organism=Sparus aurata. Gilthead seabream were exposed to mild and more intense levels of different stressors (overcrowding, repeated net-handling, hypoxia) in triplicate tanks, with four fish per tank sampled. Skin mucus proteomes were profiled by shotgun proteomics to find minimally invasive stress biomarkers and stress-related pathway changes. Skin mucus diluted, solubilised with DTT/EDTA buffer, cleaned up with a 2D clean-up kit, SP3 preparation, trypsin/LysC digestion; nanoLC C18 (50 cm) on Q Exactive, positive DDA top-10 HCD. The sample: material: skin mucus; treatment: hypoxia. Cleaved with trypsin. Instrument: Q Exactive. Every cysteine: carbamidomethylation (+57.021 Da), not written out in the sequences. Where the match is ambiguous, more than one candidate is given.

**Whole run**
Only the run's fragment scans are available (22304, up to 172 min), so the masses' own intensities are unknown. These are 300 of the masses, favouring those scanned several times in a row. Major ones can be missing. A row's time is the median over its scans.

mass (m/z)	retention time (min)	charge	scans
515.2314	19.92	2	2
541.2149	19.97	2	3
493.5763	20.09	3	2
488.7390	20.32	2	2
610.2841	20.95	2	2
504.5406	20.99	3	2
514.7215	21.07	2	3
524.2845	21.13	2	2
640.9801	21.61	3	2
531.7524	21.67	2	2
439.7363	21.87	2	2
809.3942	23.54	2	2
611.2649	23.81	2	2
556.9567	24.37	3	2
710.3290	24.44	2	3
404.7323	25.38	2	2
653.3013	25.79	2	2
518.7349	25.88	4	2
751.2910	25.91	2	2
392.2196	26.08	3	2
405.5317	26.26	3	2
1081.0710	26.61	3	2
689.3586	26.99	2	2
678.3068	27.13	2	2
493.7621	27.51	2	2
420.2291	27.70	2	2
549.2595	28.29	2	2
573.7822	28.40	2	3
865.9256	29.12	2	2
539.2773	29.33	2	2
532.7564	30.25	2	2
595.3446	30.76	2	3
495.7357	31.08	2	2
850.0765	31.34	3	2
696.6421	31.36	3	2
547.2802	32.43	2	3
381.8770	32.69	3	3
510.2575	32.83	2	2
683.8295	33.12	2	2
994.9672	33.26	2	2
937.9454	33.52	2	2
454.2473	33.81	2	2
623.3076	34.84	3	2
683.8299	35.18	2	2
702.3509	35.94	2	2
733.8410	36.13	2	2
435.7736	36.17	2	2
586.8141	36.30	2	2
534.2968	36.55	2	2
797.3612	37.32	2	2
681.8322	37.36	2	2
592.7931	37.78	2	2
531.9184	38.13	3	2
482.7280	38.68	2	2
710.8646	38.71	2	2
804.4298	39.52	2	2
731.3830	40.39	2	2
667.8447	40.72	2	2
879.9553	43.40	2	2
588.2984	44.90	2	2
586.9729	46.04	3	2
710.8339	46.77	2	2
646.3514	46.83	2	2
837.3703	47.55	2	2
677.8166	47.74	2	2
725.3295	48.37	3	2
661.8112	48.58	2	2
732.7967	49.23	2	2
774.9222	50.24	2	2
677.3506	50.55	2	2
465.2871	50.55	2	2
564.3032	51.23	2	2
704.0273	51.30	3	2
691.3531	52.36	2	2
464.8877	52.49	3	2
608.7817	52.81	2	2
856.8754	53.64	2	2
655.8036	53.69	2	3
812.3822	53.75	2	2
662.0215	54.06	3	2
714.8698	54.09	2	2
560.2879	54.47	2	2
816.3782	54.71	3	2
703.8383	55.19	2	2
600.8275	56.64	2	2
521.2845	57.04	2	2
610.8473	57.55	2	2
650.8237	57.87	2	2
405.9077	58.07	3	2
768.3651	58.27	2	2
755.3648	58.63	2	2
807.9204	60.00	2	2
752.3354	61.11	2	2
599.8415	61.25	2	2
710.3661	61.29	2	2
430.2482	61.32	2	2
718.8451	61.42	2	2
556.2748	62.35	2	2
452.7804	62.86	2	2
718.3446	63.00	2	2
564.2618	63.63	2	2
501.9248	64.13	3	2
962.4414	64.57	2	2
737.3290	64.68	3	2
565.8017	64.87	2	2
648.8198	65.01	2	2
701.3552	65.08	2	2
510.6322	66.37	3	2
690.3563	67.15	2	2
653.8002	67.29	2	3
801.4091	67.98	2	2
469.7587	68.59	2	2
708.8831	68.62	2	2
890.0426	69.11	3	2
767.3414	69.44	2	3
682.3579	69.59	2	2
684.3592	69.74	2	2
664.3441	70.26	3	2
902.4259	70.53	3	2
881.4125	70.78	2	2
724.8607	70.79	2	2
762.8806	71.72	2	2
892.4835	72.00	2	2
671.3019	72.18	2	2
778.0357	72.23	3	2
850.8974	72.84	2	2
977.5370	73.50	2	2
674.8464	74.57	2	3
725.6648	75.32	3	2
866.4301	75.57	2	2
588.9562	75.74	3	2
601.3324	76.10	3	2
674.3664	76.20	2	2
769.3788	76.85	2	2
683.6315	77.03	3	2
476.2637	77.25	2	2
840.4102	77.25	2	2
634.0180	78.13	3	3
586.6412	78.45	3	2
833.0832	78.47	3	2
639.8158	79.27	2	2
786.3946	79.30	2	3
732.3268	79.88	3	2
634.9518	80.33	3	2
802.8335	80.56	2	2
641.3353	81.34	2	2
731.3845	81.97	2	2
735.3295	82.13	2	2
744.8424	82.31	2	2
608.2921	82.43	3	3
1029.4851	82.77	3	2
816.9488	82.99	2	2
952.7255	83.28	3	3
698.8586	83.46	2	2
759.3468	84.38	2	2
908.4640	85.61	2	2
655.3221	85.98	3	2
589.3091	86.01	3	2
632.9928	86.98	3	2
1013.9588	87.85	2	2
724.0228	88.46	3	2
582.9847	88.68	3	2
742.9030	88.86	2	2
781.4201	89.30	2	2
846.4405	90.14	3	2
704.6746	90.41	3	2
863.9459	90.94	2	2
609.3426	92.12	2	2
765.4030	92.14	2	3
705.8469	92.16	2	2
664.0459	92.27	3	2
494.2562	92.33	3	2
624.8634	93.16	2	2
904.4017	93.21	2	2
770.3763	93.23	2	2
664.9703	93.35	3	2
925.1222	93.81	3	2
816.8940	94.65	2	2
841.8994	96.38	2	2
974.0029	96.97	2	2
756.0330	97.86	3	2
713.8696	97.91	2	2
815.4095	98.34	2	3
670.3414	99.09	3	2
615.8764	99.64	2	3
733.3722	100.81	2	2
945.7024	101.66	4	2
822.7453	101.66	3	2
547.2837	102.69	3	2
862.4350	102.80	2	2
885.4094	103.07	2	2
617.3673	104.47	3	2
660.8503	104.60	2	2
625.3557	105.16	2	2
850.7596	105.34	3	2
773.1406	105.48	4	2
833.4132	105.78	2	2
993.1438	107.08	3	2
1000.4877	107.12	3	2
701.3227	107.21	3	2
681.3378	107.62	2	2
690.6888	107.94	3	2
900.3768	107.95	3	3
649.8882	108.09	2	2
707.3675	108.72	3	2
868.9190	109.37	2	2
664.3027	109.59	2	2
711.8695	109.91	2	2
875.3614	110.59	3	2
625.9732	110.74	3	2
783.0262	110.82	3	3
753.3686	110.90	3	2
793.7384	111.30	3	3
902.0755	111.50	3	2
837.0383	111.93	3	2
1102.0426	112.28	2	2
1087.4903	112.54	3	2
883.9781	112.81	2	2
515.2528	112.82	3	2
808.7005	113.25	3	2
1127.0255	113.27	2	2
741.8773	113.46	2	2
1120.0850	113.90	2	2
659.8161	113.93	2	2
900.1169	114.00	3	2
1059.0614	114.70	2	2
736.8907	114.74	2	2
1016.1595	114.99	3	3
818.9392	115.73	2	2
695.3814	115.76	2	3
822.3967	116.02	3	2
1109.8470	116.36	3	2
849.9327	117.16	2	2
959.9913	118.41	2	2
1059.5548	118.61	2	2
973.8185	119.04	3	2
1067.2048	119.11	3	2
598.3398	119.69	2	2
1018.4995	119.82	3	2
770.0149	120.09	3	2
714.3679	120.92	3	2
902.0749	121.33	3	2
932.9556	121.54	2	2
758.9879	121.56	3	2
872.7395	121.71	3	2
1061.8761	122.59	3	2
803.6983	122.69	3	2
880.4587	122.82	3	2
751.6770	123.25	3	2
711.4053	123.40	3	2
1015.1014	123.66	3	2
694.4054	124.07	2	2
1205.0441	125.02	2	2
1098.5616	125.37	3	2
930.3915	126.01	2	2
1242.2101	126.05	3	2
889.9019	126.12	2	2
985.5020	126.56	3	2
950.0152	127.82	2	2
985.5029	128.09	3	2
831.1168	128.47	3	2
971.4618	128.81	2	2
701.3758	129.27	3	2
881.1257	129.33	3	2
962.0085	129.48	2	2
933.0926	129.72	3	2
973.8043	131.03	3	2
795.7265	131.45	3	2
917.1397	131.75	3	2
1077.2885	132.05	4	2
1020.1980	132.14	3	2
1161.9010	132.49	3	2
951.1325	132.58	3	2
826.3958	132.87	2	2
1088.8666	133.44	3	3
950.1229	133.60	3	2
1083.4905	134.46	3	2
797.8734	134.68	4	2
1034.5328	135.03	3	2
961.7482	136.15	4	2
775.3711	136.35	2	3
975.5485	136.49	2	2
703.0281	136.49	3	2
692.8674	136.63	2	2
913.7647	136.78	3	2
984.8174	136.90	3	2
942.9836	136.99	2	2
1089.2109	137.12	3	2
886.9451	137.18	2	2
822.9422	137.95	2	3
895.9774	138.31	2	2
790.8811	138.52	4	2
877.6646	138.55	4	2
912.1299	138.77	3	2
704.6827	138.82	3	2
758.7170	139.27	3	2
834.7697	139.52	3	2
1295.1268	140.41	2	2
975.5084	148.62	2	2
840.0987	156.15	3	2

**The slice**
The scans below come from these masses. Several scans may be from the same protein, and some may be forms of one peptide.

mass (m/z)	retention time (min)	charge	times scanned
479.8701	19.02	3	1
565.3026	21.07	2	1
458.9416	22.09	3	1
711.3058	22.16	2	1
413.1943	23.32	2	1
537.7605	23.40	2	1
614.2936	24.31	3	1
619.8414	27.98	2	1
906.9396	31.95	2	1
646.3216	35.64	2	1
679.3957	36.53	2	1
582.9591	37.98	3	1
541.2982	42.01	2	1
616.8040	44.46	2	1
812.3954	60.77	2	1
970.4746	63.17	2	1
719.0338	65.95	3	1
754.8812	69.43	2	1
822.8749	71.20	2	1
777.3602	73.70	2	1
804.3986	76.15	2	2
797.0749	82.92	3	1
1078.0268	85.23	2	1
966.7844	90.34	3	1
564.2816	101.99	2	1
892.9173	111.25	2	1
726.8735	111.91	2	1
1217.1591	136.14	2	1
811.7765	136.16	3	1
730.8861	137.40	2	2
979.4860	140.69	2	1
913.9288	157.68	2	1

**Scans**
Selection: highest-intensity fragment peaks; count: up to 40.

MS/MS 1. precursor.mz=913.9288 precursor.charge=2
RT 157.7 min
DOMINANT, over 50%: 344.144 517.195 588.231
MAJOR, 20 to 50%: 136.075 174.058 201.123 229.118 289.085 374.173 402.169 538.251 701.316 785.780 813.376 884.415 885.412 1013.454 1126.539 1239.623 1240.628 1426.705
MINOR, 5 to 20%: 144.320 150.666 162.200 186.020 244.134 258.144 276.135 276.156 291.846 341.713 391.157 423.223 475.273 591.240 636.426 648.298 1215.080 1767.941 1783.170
Best hit: [Acetyl]-MDIDALLEAFQDFEK
Certainty: confident
From: Protein phosphatase 4, regulatory subunit 2a (LOC115585142, A0A671U4F3)
Peak labels: 276.156 y2 | 423.223 y3 | 538.251 y4 | 813.376 y6 | 884.415 y7 | 1013.454 y8 | 1126.539 y9 | 1239.623 y10 | 174.058 b1 | 289.085 b2 | 402.169 b3 | 517.195 b4 | 588.231 b5 | 701.316 b6 | 258.144 y2-H2O | 648.298 y5-H2O | 374.173 a3 | 201.123 int. DI-CO | 229.118 int. DI | 276.135 int. FQ | 344.144 int. DID | 391.157 int. FQD | 1240.628 y10 isotope

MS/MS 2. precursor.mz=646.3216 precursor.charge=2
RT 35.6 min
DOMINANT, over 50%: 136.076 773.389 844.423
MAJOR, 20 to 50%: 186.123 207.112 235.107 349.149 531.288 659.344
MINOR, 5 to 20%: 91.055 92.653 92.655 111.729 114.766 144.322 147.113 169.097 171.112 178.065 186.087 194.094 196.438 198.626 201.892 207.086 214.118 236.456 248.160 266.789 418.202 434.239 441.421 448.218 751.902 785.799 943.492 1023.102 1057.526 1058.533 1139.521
Best hit: YANVANQLNER
Certainty: confident
From: Envoplakin a (evpla, A0A671YGU6)
Peak labels: 418.202 y3 | 531.288 y4 | 659.344 y5 | 773.389 y6 | 844.423 y7 | 943.492 y8 | 1057.526 y9 | 235.107 b2 | 349.149 b3 | 448.218 b4 | 207.112 a2 | 171.112 int. VA | 186.087 int. AN | 186.123 int. NV-CO | 214.118 int. NV | 136.076 imm Y | 1058.533 y9 isotope

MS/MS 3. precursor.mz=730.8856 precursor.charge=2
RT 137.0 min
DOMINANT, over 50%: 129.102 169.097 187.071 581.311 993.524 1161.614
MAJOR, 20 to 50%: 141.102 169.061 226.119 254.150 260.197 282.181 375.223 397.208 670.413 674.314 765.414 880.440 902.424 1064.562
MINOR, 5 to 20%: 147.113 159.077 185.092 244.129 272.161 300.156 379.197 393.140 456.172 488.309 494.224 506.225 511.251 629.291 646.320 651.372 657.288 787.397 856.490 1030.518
Best hit: EGIPALDNYLDKL
Certainty: confident
From: Elongation factor 2 (EEF2, A0A671UK57)
Peak labels: 260.197 y2 | 375.223 y3 | 488.309 y4 | 651.372 y5 | 765.414 y6 | 880.440 y7 | 993.524 y8 | 1064.562 y9 | 1161.614 y10 | 581.311 y10++ | 187.071 b2 | 300.156 b3 | 397.208 b4 | 169.061 b2-H2O | 379.197 b4-H2O | 159.077 a2 | 272.161 a3 | 141.102 int. PA-CO | 169.097 int. PA | 244.129 int. DK | 282.181 int. IPA | 393.140 int. DNY | 506.225 int. LDNY | 511.251 int. PALDN | 674.314 int. PALDNY

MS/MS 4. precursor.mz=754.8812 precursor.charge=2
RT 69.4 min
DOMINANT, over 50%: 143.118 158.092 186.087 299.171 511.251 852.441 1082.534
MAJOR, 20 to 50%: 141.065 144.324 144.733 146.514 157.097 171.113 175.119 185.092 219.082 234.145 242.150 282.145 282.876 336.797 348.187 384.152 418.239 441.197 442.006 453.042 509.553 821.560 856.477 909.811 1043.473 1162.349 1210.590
Best hit: NAIQTEVELYNSK
Certainty: confident
From: Envoplakin a (evpla, A0A671YGU6)
Peak labels: 234.145 y2 | 348.187 y3 | 511.251 y4 | 852.441 y7 | 1082.534 y9 | 1210.590 y10 | 186.087 b2 | 299.171 b3 | 282.145 b3-NH3 | 158.092 a2 | 242.150 int. IQ

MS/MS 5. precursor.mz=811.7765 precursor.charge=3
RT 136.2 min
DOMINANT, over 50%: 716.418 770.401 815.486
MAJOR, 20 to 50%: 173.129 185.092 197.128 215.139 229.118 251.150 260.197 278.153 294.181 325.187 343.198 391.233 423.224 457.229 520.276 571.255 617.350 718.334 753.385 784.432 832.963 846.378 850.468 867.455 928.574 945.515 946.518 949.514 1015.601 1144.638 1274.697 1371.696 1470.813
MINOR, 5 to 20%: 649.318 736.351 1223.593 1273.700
Best hit: ITQLENAPPPVEESIVVEEVLK
Certainty: confident
From: Envoplakin a (evpla, A0A671YGU6)
Peak labels: 260.197 y2 | 617.350 y5 | 716.418 y6 | 815.486 y7 | 928.574 y8 | 1015.601 y9 | 1144.638 y10 | 215.139 b2 | 343.198 b3 | 770.401 b7 | 867.455 b8 | 197.128 b2-H2O | 325.187 b3-H2O | 229.118 int. VE | 294.181 int. PPV | 391.233 int. PPPV | 423.224 int. PPVE | 457.229 int. VVEE | 520.276 int. PPPVE | 649.318 int. PPPVEE

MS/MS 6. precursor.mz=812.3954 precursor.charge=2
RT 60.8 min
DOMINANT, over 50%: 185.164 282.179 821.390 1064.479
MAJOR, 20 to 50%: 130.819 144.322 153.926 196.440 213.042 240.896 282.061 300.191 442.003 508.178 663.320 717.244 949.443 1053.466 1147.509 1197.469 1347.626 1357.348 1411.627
Best hit: VTVM[Oxidation]LDRVAEDM[Oxidation]GR
Certainty: tentative
From: MALT paracaspase 2 (malt2, A0A671VKI6), if the peptide is right
Peak labels: 949.443 y8 | 1064.479 y9 | 300.191 b3 | 282.179 b3-H2O

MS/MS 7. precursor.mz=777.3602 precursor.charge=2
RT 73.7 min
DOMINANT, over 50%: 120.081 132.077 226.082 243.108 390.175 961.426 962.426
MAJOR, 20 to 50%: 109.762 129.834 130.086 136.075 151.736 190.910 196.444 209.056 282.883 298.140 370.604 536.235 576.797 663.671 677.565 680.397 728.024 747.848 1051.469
Best hit: NQFLEAESVEMEK
Certainty: fairly confident
From: Myosin tail domain-containing protein (LOC115593208, A0A671VLB5)
Peak labels: 536.235 y4 | 1051.469 y9 | 243.108 b2 | 390.175 b3 | 130.086 y1-NH3 | 226.082 b2-NH3 | 120.081 imm F

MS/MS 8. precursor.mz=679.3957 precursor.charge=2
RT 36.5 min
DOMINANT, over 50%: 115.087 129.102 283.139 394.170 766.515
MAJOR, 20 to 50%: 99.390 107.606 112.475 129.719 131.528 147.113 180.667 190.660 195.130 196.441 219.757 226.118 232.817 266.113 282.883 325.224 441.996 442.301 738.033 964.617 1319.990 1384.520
Best hit: [Gln->pyro-Glu]-QGPQPTPVKPVVK
Certainty: fairly confident
From: Host cell factor 1 (hcfc1a, A0A671W5X0)
Peak labels: 147.113 y1 | 442.301 y4 | 766.515 y7 | 964.617 y9 | 266.113 b3 | 394.170 b4 | 129.102 y1-H2O | 283.139 int. GPQ | 325.224 int. PVK

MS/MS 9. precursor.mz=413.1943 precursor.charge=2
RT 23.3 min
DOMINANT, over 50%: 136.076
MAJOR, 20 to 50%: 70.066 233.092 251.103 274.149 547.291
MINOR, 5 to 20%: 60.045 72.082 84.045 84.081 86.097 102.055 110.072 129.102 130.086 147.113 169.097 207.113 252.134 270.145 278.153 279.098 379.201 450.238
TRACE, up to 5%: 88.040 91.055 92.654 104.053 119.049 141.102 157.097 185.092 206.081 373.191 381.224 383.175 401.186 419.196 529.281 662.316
Best hit: YDPATMK
Certainty: confident
From: Glyceraldehyde-3-phosphate dehydrogenase (GAPDHS, A0A671WFH9)
Peak labels: 147.113 y1 | 278.153 y2 | 379.201 y3 | 450.238 y4 | 547.291 y5 | 274.149 y5++ | 662.316 y6 | 279.098 b2 | 129.102 y1-H2O | 130.086 y1-NH3 | 529.281 y5-H2O | 251.103 a2 | 141.102 int. PA-CO | 169.097 int. PA | 252.134 int. PAT-H2O | 270.145 int. PAT | 401.186 int. PATM | 70.066 imm P | 84.081 imm K-NH3 | 88.040 imm D | 104.053 imm M | 136.076 imm Y

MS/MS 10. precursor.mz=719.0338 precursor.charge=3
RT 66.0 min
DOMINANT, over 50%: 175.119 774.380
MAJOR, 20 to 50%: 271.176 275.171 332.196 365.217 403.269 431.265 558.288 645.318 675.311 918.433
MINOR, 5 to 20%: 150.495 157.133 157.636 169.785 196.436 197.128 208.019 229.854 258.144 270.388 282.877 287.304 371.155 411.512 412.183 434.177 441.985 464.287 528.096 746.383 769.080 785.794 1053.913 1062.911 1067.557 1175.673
Best hit: KVESCAVPPVAVCLSPADQK
Certainty: fairly confident
From: Calpastatin (cast, A0A671UB68)
Peak labels: 275.171 y2 | 558.288 y5 | 645.318 y6 | 918.433 y8 | 675.311 b6 | 774.380 b7 | 1067.557 b10 | 258.144 y2-NH3 | 746.383 a7 | 365.217 int. AVPP | 371.155 int. SPAD | 412.183 int. PADQ | 464.287 int. PPVAV

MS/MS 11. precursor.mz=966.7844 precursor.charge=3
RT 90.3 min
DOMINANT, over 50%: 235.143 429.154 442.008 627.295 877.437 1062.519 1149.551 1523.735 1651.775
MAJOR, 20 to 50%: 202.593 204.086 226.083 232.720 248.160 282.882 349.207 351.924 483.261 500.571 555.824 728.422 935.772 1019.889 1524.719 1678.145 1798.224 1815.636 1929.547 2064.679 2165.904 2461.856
Best hit: VYCGPNPSCLVQSSSLSNAHIDYTTK
Certainty: fairly confident
From: Host cell factor 1 (hcfc1a, A0A671W5X0)
Peak labels: 248.160 y2 | 349.207 y3 | 627.295 y5 | 877.437 y7 | 1062.519 y9 | 1149.551 y10 | 1523.735 y14 | 1651.775 y15 | 235.143 a2 | 429.154 int. CGPN

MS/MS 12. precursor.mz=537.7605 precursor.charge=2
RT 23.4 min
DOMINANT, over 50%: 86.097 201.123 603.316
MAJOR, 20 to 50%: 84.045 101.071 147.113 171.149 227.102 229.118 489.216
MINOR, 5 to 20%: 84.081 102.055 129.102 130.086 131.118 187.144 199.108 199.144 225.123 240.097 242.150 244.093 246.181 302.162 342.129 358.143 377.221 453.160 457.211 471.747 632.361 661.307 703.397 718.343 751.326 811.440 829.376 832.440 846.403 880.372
Best hit: VEQDPEMVK
Certainty: confident
From: Envoplakin a (evpla, A0A671YGU6)
Peak labels: 147.113 y1 | 246.181 y2 | 377.221 y3 | 603.316 y5 | 302.162 y5++ | 718.343 y6 | 846.403 y7 | 229.118 b2 | 129.102 y1-H2O | 130.086 y1-NH3 | 829.376 y7-NH3 | 201.123 a2 | 342.129 int. DPE | 358.143 int. PEM | 457.211 int. PEMV | 84.045 imm E-H2O | 84.081 imm K-NH3 | 101.071 imm Q | 102.055 imm E

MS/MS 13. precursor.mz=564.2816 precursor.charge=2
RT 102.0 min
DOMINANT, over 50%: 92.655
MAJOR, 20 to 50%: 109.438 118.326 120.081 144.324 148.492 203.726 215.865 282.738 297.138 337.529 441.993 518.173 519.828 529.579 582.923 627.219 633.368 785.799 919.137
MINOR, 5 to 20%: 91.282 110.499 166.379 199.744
Best hit: FDTMPFTLR
Certainty: tentative
From: Proliferation-associated 2G4, b (pa2g4b, A0A671VN43), if the peptide is right
Peak labels: 633.368 y5 | 120.081 imm F

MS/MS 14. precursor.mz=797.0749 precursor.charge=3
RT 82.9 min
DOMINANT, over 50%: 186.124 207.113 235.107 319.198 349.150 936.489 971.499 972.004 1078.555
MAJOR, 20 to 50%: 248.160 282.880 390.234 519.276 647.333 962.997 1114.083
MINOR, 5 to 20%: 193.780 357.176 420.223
Best hit: YANVANQLNERENLLQEAATK
Certainty: fairly confident
From: Envoplakin a (evpla, A0A671YGU6)
Peak labels: 248.160 y2 | 319.198 y3 | 390.234 y4 | 519.276 y5 | 647.333 y6 | 971.499 y17++ | 235.107 b2 | 349.150 b3 | 962.997 y17-NH3++ | 207.113 a2 | 357.176 int. LNE | 972.004 y17++ isotope

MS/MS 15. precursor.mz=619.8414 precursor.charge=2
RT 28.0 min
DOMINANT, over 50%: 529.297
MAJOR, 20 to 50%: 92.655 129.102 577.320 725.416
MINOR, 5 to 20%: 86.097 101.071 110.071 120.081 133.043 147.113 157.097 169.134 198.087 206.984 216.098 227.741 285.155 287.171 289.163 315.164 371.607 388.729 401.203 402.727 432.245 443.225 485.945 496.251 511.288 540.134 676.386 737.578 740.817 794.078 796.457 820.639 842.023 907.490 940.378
Best hit: ASGVQAPVPPSTK
Certainty: confident
From: Calpastatin (cast, A0A671UB68)
Peak labels: 147.113 y1 | 432.245 y4 | 529.297 y5 | 725.416 y7 | 796.457 y8 | 216.098 b3 | 315.164 b4 | 443.225 b5 | 129.102 y1-H2O | 511.288 y5-H2O | 907.490 y9-NH3 | 198.087 b3-H2O | 496.251 b6-H2O | 287.171 a4 | 157.097 int. GV | 285.155 int. GVQ | 101.071 imm Q

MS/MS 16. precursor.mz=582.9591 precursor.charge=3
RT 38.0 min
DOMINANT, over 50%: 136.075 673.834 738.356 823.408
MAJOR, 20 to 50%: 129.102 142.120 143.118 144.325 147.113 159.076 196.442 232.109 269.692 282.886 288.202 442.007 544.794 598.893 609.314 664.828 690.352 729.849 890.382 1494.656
Best hit: TGIEEERIENNSLSR
Certainty: confident
From: Envoplakin a (evpla, A0A671YGU6)
Peak labels: 690.352 y6 | 544.794 y9++ | 609.314 y10++ | 673.834 y11++ | 738.356 y12++ | 823.408 y14++ | 159.076 b2 | 664.828 y11-H2O++ | 729.849 y12-NH3++

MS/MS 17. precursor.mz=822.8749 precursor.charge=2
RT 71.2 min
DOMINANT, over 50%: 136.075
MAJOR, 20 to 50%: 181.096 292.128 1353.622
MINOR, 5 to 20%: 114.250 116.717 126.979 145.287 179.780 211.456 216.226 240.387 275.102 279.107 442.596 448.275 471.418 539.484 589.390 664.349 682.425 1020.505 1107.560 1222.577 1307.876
Best hit: YQMDSDQLSETLSK
Certainty: fairly confident
From: Envoplakin a (evpla, A0A671YGU6)
Peak labels: 448.275 y4 | 664.349 y6 | 1222.577 y11 | 1353.622 y12 | 292.128 b2 | 275.102 b2-NH3 | 136.075 imm Y

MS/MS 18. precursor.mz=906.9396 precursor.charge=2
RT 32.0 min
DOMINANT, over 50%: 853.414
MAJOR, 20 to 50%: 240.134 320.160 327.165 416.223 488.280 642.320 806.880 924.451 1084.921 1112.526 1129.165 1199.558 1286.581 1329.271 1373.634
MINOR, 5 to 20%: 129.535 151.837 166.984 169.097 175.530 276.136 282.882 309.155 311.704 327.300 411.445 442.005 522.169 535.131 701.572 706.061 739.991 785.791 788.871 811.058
Best hit: SLPAASSSSTAPNPEGPSR
Certainty: confident
From: Uncharacterized LOC115592155 (LOC115592155, A0A671VDG3)
Peak labels: 416.223 y4 | 642.320 y6 | 853.414 y8 | 924.451 y9 | 1112.526 y11 | 1199.558 y12 | 1286.581 y13 | 1373.634 y14 | 806.880 y17++ | 169.097 int. PA | 240.134 int. PAA | 309.155 int. PNP | 327.165 int. PAAS

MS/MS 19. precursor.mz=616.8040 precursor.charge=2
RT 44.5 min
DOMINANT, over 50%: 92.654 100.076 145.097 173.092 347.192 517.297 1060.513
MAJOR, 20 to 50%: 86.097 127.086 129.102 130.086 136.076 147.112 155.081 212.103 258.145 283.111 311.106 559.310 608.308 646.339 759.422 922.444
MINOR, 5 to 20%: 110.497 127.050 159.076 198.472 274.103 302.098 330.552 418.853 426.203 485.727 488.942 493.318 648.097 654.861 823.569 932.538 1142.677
Best hit: ATGDELEAVAEK
Certainty: confident
From: Nascent polypeptide associated complex subunit alpha (ptges3b, A0A671VWV0)
Peak labels: 147.112 y1 | 347.192 y3 | 517.297 y5 | 646.339 y6 | 759.422 y7 | 1060.513 y10 | 173.092 b2 | 129.102 y1-H2O | 130.086 y1-NH3 | 258.145 y2-H2O | 155.081 b2-H2O | 212.103 b3-H2O | 145.097 a2 | 159.076 int. TG | 274.103 int. TGD | 302.098 int. GDE | 86.097 imm L/I

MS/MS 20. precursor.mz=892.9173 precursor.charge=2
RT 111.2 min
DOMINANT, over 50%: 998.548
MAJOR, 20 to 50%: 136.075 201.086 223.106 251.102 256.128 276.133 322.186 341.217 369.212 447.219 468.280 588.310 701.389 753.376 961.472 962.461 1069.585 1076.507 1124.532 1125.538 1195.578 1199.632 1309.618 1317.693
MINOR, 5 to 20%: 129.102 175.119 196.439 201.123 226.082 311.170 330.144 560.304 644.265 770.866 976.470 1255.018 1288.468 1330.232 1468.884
Best hit: EAFQNAYMELGGLGER
Certainty: confident
From: Sodium/potassium-transporting ATPase subunit alpha (atp1a3b, A0A671Z125)
Peak labels: 175.119 y1 | 588.310 y6 | 701.389 y7 | 961.472 y9 | 1124.532 y10 | 1195.578 y11 | 1309.618 y12 | 201.086 b2 | 330.144 b3-H2O | 644.265 b6-NH3 | 341.217 int. LGGL | 136.075 imm Y | 1125.538 y10 isotope

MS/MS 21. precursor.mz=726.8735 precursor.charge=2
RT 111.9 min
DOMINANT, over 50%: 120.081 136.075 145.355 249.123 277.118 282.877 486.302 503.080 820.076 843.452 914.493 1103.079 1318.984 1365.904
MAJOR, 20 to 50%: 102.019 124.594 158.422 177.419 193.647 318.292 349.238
Best hit: EFYVALEDLPTR
Certainty: fairly confident
From: DNA replication licensing factor MCM6 (MCM6, A0A671TUN1)
Peak labels: 486.302 y4 | 843.452 y7 | 914.493 y8 | 277.118 b2 | 249.123 a2 | 120.081 imm F | 136.075 imm Y

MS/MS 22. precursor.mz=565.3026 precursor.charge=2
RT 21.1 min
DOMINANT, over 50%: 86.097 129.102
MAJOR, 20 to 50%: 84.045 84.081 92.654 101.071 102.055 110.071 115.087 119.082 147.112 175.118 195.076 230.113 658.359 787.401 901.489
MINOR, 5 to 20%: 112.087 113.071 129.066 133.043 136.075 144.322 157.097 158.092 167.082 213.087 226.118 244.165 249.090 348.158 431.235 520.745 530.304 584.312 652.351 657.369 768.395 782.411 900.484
Best hit: TQLEQVQQR
Certainty: confident
From: E3 ubiquitin protein ligase (RNF20, A0A671WVH7)
Peak labels: 175.118 y1 | 431.235 y3 | 530.304 y4 | 658.359 y5 | 787.401 y6 | 900.484 y7 | 230.113 b2 | 158.092 y1-NH3 | 213.087 b2-NH3 | 84.045 imm E-H2O | 86.097 imm L/I | 101.071 imm Q | 102.055 imm E | 112.087 imm R-NH3

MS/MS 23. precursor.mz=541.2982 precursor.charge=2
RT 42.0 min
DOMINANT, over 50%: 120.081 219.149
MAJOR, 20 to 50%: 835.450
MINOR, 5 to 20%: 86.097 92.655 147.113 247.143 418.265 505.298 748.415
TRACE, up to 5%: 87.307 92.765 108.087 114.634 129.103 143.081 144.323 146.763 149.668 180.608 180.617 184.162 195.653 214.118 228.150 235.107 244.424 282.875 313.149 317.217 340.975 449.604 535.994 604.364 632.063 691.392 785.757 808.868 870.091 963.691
Best hit: VFSGSVSTGLK
Certainty: confident
From: Elongation factor 2 (EEF2, A0A671UK57)
Peak labels: 147.113 y1 | 317.217 y3 | 418.265 y4 | 505.298 y5 | 604.364 y6 | 691.392 y7 | 748.415 y8 | 835.450 y9 | 247.143 b2 | 129.103 y1-H2O | 219.149 a2 | 235.107 int. FS | 86.097 imm L/I | 120.081 imm F

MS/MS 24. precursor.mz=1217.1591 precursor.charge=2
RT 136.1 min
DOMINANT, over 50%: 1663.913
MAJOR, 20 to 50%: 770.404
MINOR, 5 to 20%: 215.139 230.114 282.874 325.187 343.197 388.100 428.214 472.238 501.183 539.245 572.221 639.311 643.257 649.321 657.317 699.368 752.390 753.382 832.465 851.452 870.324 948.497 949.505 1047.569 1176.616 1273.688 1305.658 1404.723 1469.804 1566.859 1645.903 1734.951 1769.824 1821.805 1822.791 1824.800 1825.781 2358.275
The same neutral mass as scan 5, at another charge and at about the same time. The peaks in common include scan 5's b2, b3 and b7.
Best hit: ITQLENAPPPVEESIVVEEVLK
Certainty: fairly confident
From: Envoplakin a (evpla, A0A671YGU6)
Peak labels: 1273.688 y11 | 1469.804 y13 | 1566.859 y14 | 1663.913 y15 | 832.465 y15++ | 1734.951 y16 | 215.139 b2 | 343.197 b3 | 699.368 b6 | 770.404 b7 | 1645.903 y15-H2O | 325.187 b3-H2O | 752.390 b7-H2O | 753.382 b7-NH3 | 230.114 int. TQ | 428.214 int. LENA | 472.238 int. TQLE | 649.321 int. PPPVEE

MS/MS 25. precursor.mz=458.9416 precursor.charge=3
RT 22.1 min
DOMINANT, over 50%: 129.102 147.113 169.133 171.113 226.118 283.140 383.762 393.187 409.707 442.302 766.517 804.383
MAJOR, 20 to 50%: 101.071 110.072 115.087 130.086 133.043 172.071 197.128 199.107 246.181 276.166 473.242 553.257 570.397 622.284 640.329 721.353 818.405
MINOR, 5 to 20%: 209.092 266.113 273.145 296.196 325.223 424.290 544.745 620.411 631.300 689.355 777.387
Against scan 8, the neutral mass is about 17.03 Da heavier. Recurring here: that scan's y1, y4 and y7. Shifted by that mass: that scan's b3 to 283.140.
Best hit: QGPQPTPVKPVVK
Certainty: fairly confident
From: Host cell factor 1 (hcfc1a, A0A671W5X0)
Peak labels: 147.113 y1 | 246.181 y2 | 442.302 y4 | 570.397 y5 | 766.517 y7 | 383.762 y7++ | 283.140 b3 | 129.102 y1-H2O | 130.086 y1-NH3 | 424.290 y4-H2O | 266.113 b3-NH3 | 393.187 b4-H2O | 101.071 a1 | 296.196 int. PVV | 325.223 int. PVK | 620.411 int. PVKPVV

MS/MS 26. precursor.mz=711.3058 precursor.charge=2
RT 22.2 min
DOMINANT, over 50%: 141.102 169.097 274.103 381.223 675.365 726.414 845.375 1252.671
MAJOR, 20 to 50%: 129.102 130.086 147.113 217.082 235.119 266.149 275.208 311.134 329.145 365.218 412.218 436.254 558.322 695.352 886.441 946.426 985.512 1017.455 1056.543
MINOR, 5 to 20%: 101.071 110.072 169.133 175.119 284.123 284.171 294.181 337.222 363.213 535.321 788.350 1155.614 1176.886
Best hit: TDGMATGYEDPHK
Certainty: confident
From: Heterogeneous nuclear ribonucleoprotein L (HNRNPL, A0A671URG9)
Peak labels: 147.113 y1 | 284.171 y2 | 381.223 y3 | 788.350 y6 | 845.375 y7 | 946.426 y8 | 1017.455 y9 | 217.082 b2 | 274.103 b3 | 129.102 y1-H2O | 130.086 y1-NH3 | 363.213 y3-H2O | 110.072 imm H
Likely also present: APPVAVCPAPADKK/2 at m/z 710.88, with 169.097 b2 | 266.149 b3 | 275.208 y2 | 365.218 b4 | 436.254 b5 | 535.321 b6 | 558.322 y5 | 695.352 b7 | 726.414 y7 | 886.441 y8 | 985.512 y9 | 1056.543 y10 | 1155.614 y11 | 1252.671 y12

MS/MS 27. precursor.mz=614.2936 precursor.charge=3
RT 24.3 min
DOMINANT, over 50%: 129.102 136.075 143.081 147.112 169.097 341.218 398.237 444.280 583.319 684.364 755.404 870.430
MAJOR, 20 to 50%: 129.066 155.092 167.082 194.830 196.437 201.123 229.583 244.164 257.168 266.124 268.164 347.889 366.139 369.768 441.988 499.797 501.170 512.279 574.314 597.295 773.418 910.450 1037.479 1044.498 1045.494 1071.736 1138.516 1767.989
Best hit: AANGSPAVESSDATANGPPK
Certainty: confident
From: Valine--tRNA ligase (VARS1, A0A671YKS2)
Peak labels: 147.112 y1 | 244.164 y2 | 341.218 y3 | 398.237 y4 | 512.279 y5 | 583.319 y6 | 684.364 y7 | 755.404 y8 | 870.430 y9 | 1044.498 y11 | 143.081 b2 | 129.102 y1-H2O | 268.164 int. PAV | 1045.494 y11 isotope

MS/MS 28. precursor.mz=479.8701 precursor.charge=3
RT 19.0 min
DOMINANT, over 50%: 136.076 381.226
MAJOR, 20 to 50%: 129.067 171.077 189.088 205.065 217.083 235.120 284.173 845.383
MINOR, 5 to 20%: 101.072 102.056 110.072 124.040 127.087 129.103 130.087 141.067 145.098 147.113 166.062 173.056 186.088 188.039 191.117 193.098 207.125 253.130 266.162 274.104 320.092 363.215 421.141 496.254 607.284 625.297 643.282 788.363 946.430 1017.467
Compared with scan 26, the neutral mass is about 15.99 Da heavier. The peaks in common include scan 26's b3, y1, y2, y3, y6, y7, y8 and y9.
Best hit: TDGM[Oxidation]ATGYEDPHK
Certainty: confident
From: Heterogeneous nuclear ribonucleoprotein L (HNRNPL, A0A671URG9)
Peak labels: 147.113 y1 | 284.173 y2 | 381.226 y3 | 191.117 y3++ | 496.254 y4 | 625.297 y5 | 788.363 y6 | 845.383 y7 | 946.430 y8 | 1017.467 y9 | 217.083 b2 | 274.104 b3 | 421.141 b4 | 129.103 y1-H2O | 130.087 y1-NH3 | 266.162 y2-H2O | 363.215 y3-H2O | 607.284 y5-H2O | 189.088 a2 | 173.056 int. DG | 205.065 int. GM[Oxidation] | 207.125 int. PH-CO | 235.120 int. PH | 320.092 int. DGM[Oxidation] | 102.056 imm E | 110.072 imm H | 136.076 imm Y

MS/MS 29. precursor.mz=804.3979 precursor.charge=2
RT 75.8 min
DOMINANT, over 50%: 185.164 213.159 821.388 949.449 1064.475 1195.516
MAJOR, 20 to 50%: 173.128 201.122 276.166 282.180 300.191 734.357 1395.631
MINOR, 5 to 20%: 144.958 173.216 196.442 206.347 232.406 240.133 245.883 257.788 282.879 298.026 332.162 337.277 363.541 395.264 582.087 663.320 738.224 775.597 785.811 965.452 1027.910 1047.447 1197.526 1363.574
Best hit: VTVMLDRVAEDM[Oxidation]GR
Certainty: fairly confident
From: MALT paracaspase 2 (malt2, A0A671VKI6)
Peak labels: 949.449 y8 | 1064.475 y9 | 201.122 b2 | 300.191 b3 | 1047.447 y9-NH3 | 282.180 b3-H2O | 173.128 a2 | 332.162 int. TVM

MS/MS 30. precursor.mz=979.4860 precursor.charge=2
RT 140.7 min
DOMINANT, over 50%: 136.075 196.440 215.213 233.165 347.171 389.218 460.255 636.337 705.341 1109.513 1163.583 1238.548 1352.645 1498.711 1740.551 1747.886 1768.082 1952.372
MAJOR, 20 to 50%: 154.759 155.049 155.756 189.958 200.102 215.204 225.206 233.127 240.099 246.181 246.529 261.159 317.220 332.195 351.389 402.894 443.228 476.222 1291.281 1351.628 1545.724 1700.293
Best hit: LFQAFLEEFQTGDGEVK
Certainty: fairly confident
From: DNA replication licensing factor MCM6 (MCM6, A0A671TUN1)
Peak labels: 246.181 y2 | 705.341 y7 | 1109.513 y10 | 1238.548 y11 | 1351.628 y12 | 1498.711 y13 | 261.159 b2 | 389.218 b3 | 460.255 b4 | 443.228 b4-NH3 | 233.165 a2 | 332.195 int. AFL | 347.171 int. FQA

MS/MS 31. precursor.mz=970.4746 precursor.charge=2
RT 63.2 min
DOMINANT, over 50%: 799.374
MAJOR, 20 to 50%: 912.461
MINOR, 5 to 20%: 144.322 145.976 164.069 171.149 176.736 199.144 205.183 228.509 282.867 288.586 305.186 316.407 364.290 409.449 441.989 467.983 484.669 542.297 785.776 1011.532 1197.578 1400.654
Best hit: VVVDQDSDAVLPCSPNPK
Certainty: fairly confident
From: Butyrophilin-like protein 1 (LOC115583282, A0A671UH75)
Peak labels: 542.297 y5 | 799.374 y7 | 912.461 y8 | 1011.532 y9 | 1197.578 y11 | 199.144 b2 | 171.149 a2

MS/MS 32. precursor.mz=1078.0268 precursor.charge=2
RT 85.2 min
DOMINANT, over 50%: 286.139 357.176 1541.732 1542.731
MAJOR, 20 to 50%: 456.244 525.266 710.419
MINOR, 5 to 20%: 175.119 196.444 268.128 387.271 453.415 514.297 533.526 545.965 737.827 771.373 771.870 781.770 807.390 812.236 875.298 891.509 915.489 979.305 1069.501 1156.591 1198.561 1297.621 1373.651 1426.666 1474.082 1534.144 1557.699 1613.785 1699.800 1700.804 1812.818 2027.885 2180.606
Best hit: [Acetyl]-ATAAVSAPAGCGPSPGSGTELVR
Certainty: fairly confident
From: Mitogen-activated protein kinase (MAPK1, A0A671U9D9)
Peak labels: 175.119 y1 | 387.271 y3 | 915.489 y9 | 1156.591 y12 | 1373.651 y14 | 1541.732 y16 | 771.373 y16++ | 1699.800 y18 | 286.139 b3 | 357.176 b4 | 456.244 b5 | 1426.666 y15-H2O | 268.128 b3-H2O | 525.266 b6-H2O | 1069.501 p-NH3++ | 771.870 y16++ isotope | 1542.731 y16 isotope | 1700.804 y18 isotope

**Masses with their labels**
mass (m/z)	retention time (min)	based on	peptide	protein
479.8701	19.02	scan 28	TDGM[Oxidation]ATGYEDPHK	HNRNPL
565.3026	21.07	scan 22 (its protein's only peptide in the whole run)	TQLEQVQQR	RNF20 (rests on one peptide)
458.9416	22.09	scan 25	QGPQPTPVKPVVK	hcfc1a
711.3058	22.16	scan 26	TDGMATGYEDPHK	HNRNPL
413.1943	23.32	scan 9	YDPATMK	GAPDHS
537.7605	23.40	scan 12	VEQDPEMVK	evpla
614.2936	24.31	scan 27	AANGSPAVESSDATANGPPK	VARS1
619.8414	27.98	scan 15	ASGVQAPVPPSTK	cast
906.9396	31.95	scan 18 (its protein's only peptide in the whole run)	SLPAASSSSTAPNPEGPSR	Uncharacterized LOC115592155 (A0A671VDG3) (rests on one peptide)
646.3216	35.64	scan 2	YANVANQLNER	evpla
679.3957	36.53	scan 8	[Gln->pyro-Glu]-QGPQPTPVKPVVK	hcfc1a
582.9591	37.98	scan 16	TGIEEERIENNSLSR	evpla
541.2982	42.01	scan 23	VFSGSVSTGLK	EEF2
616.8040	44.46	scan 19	ATGDELEAVAEK	ptges3b
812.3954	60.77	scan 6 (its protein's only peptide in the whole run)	VTVM[Oxidation]LDRVAEDM[Oxidation]GR (uncertain)	malt2, if the peptide is right (rests on one peptide)
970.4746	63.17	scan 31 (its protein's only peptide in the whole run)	VVVDQDSDAVLPCSPNPK	Butyrophilin-like protein 1 (A0A671UH75) (rests on one peptide)
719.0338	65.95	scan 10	KVESCAVPPVAVCLSPADQK	cast
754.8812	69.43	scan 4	NAIQTEVELYNSK	evpla
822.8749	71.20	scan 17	YQMDSDQLSETLSK	evpla
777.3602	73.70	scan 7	NQFLEAESVEMEK	Myosin tail domain-containing protein (A0A671VLB5)
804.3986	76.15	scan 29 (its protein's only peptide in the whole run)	VTVMLDRVAEDM[Oxidation]GR	malt2 (rests on one peptide)
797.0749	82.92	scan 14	YANVANQLNERENLLQEAATK	evpla
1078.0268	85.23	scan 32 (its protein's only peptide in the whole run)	[Acetyl]-ATAAVSAPAGCGPSPGSGTELVR	MAPK1 (rests on one peptide)
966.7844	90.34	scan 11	VYCGPNPSCLVQSSSLSNAHIDYTTK	hcfc1a
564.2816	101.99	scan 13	FDTMPFTLR (uncertain)	pa2g4b, if the peptide is right
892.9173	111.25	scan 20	EAFQNAYMELGGLGER	atp1a3b
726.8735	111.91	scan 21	EFYVALEDLPTR	MCM6
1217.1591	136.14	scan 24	ITQLENAPPPVEESIVVEEVLK	evpla
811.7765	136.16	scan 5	ITQLENAPPPVEESIVVEEVLK	evpla
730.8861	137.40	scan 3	EGIPALDNYLDKL	EEF2
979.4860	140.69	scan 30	LFQAFLEEFQTGDGEVK	MCM6
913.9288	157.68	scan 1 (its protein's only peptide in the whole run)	[Acetyl]-MDIDALLEAFQDFEK	Protein phosphatase 4, regulatory subunit 2a (A0A671U4F3) (rests on one peptide)

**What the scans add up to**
- Scans 2, 4, 5, 12, 14, 16, 17 and 24: 7 peptides of Envoplakin a (evpla, A0A671YGU6). These scans cover residues 325-338, 707-727, 960-972, 1055-1063, 1130-1144 and 1419-1440 of its 1991 residues.
- Scans 3 and 23: 2 peptides of Elongation factor 2 (EEF2, A0A671UK57). These scans cover residues 418-428 and 848-860 of its 860 residues.
- Scans 8, 11 and 25: 2 peptides of Host cell factor 1 (hcfc1a, A0A671W5X0). These scans cover residues 1473-1485 and 1627-1652 of its 1711 residues.
- Scans 10 and 15: 2 peptides of Calpastatin (cast, A0A671UB68). These scans cover residues 495-514 and 668-680 of its 1045 residues.
- Scans 21 and 30: 2 peptides of DNA replication licensing factor MCM6 (MCM6, A0A671TUN1). These scans cover residues 30-46 and 110-121 of its 874 residues.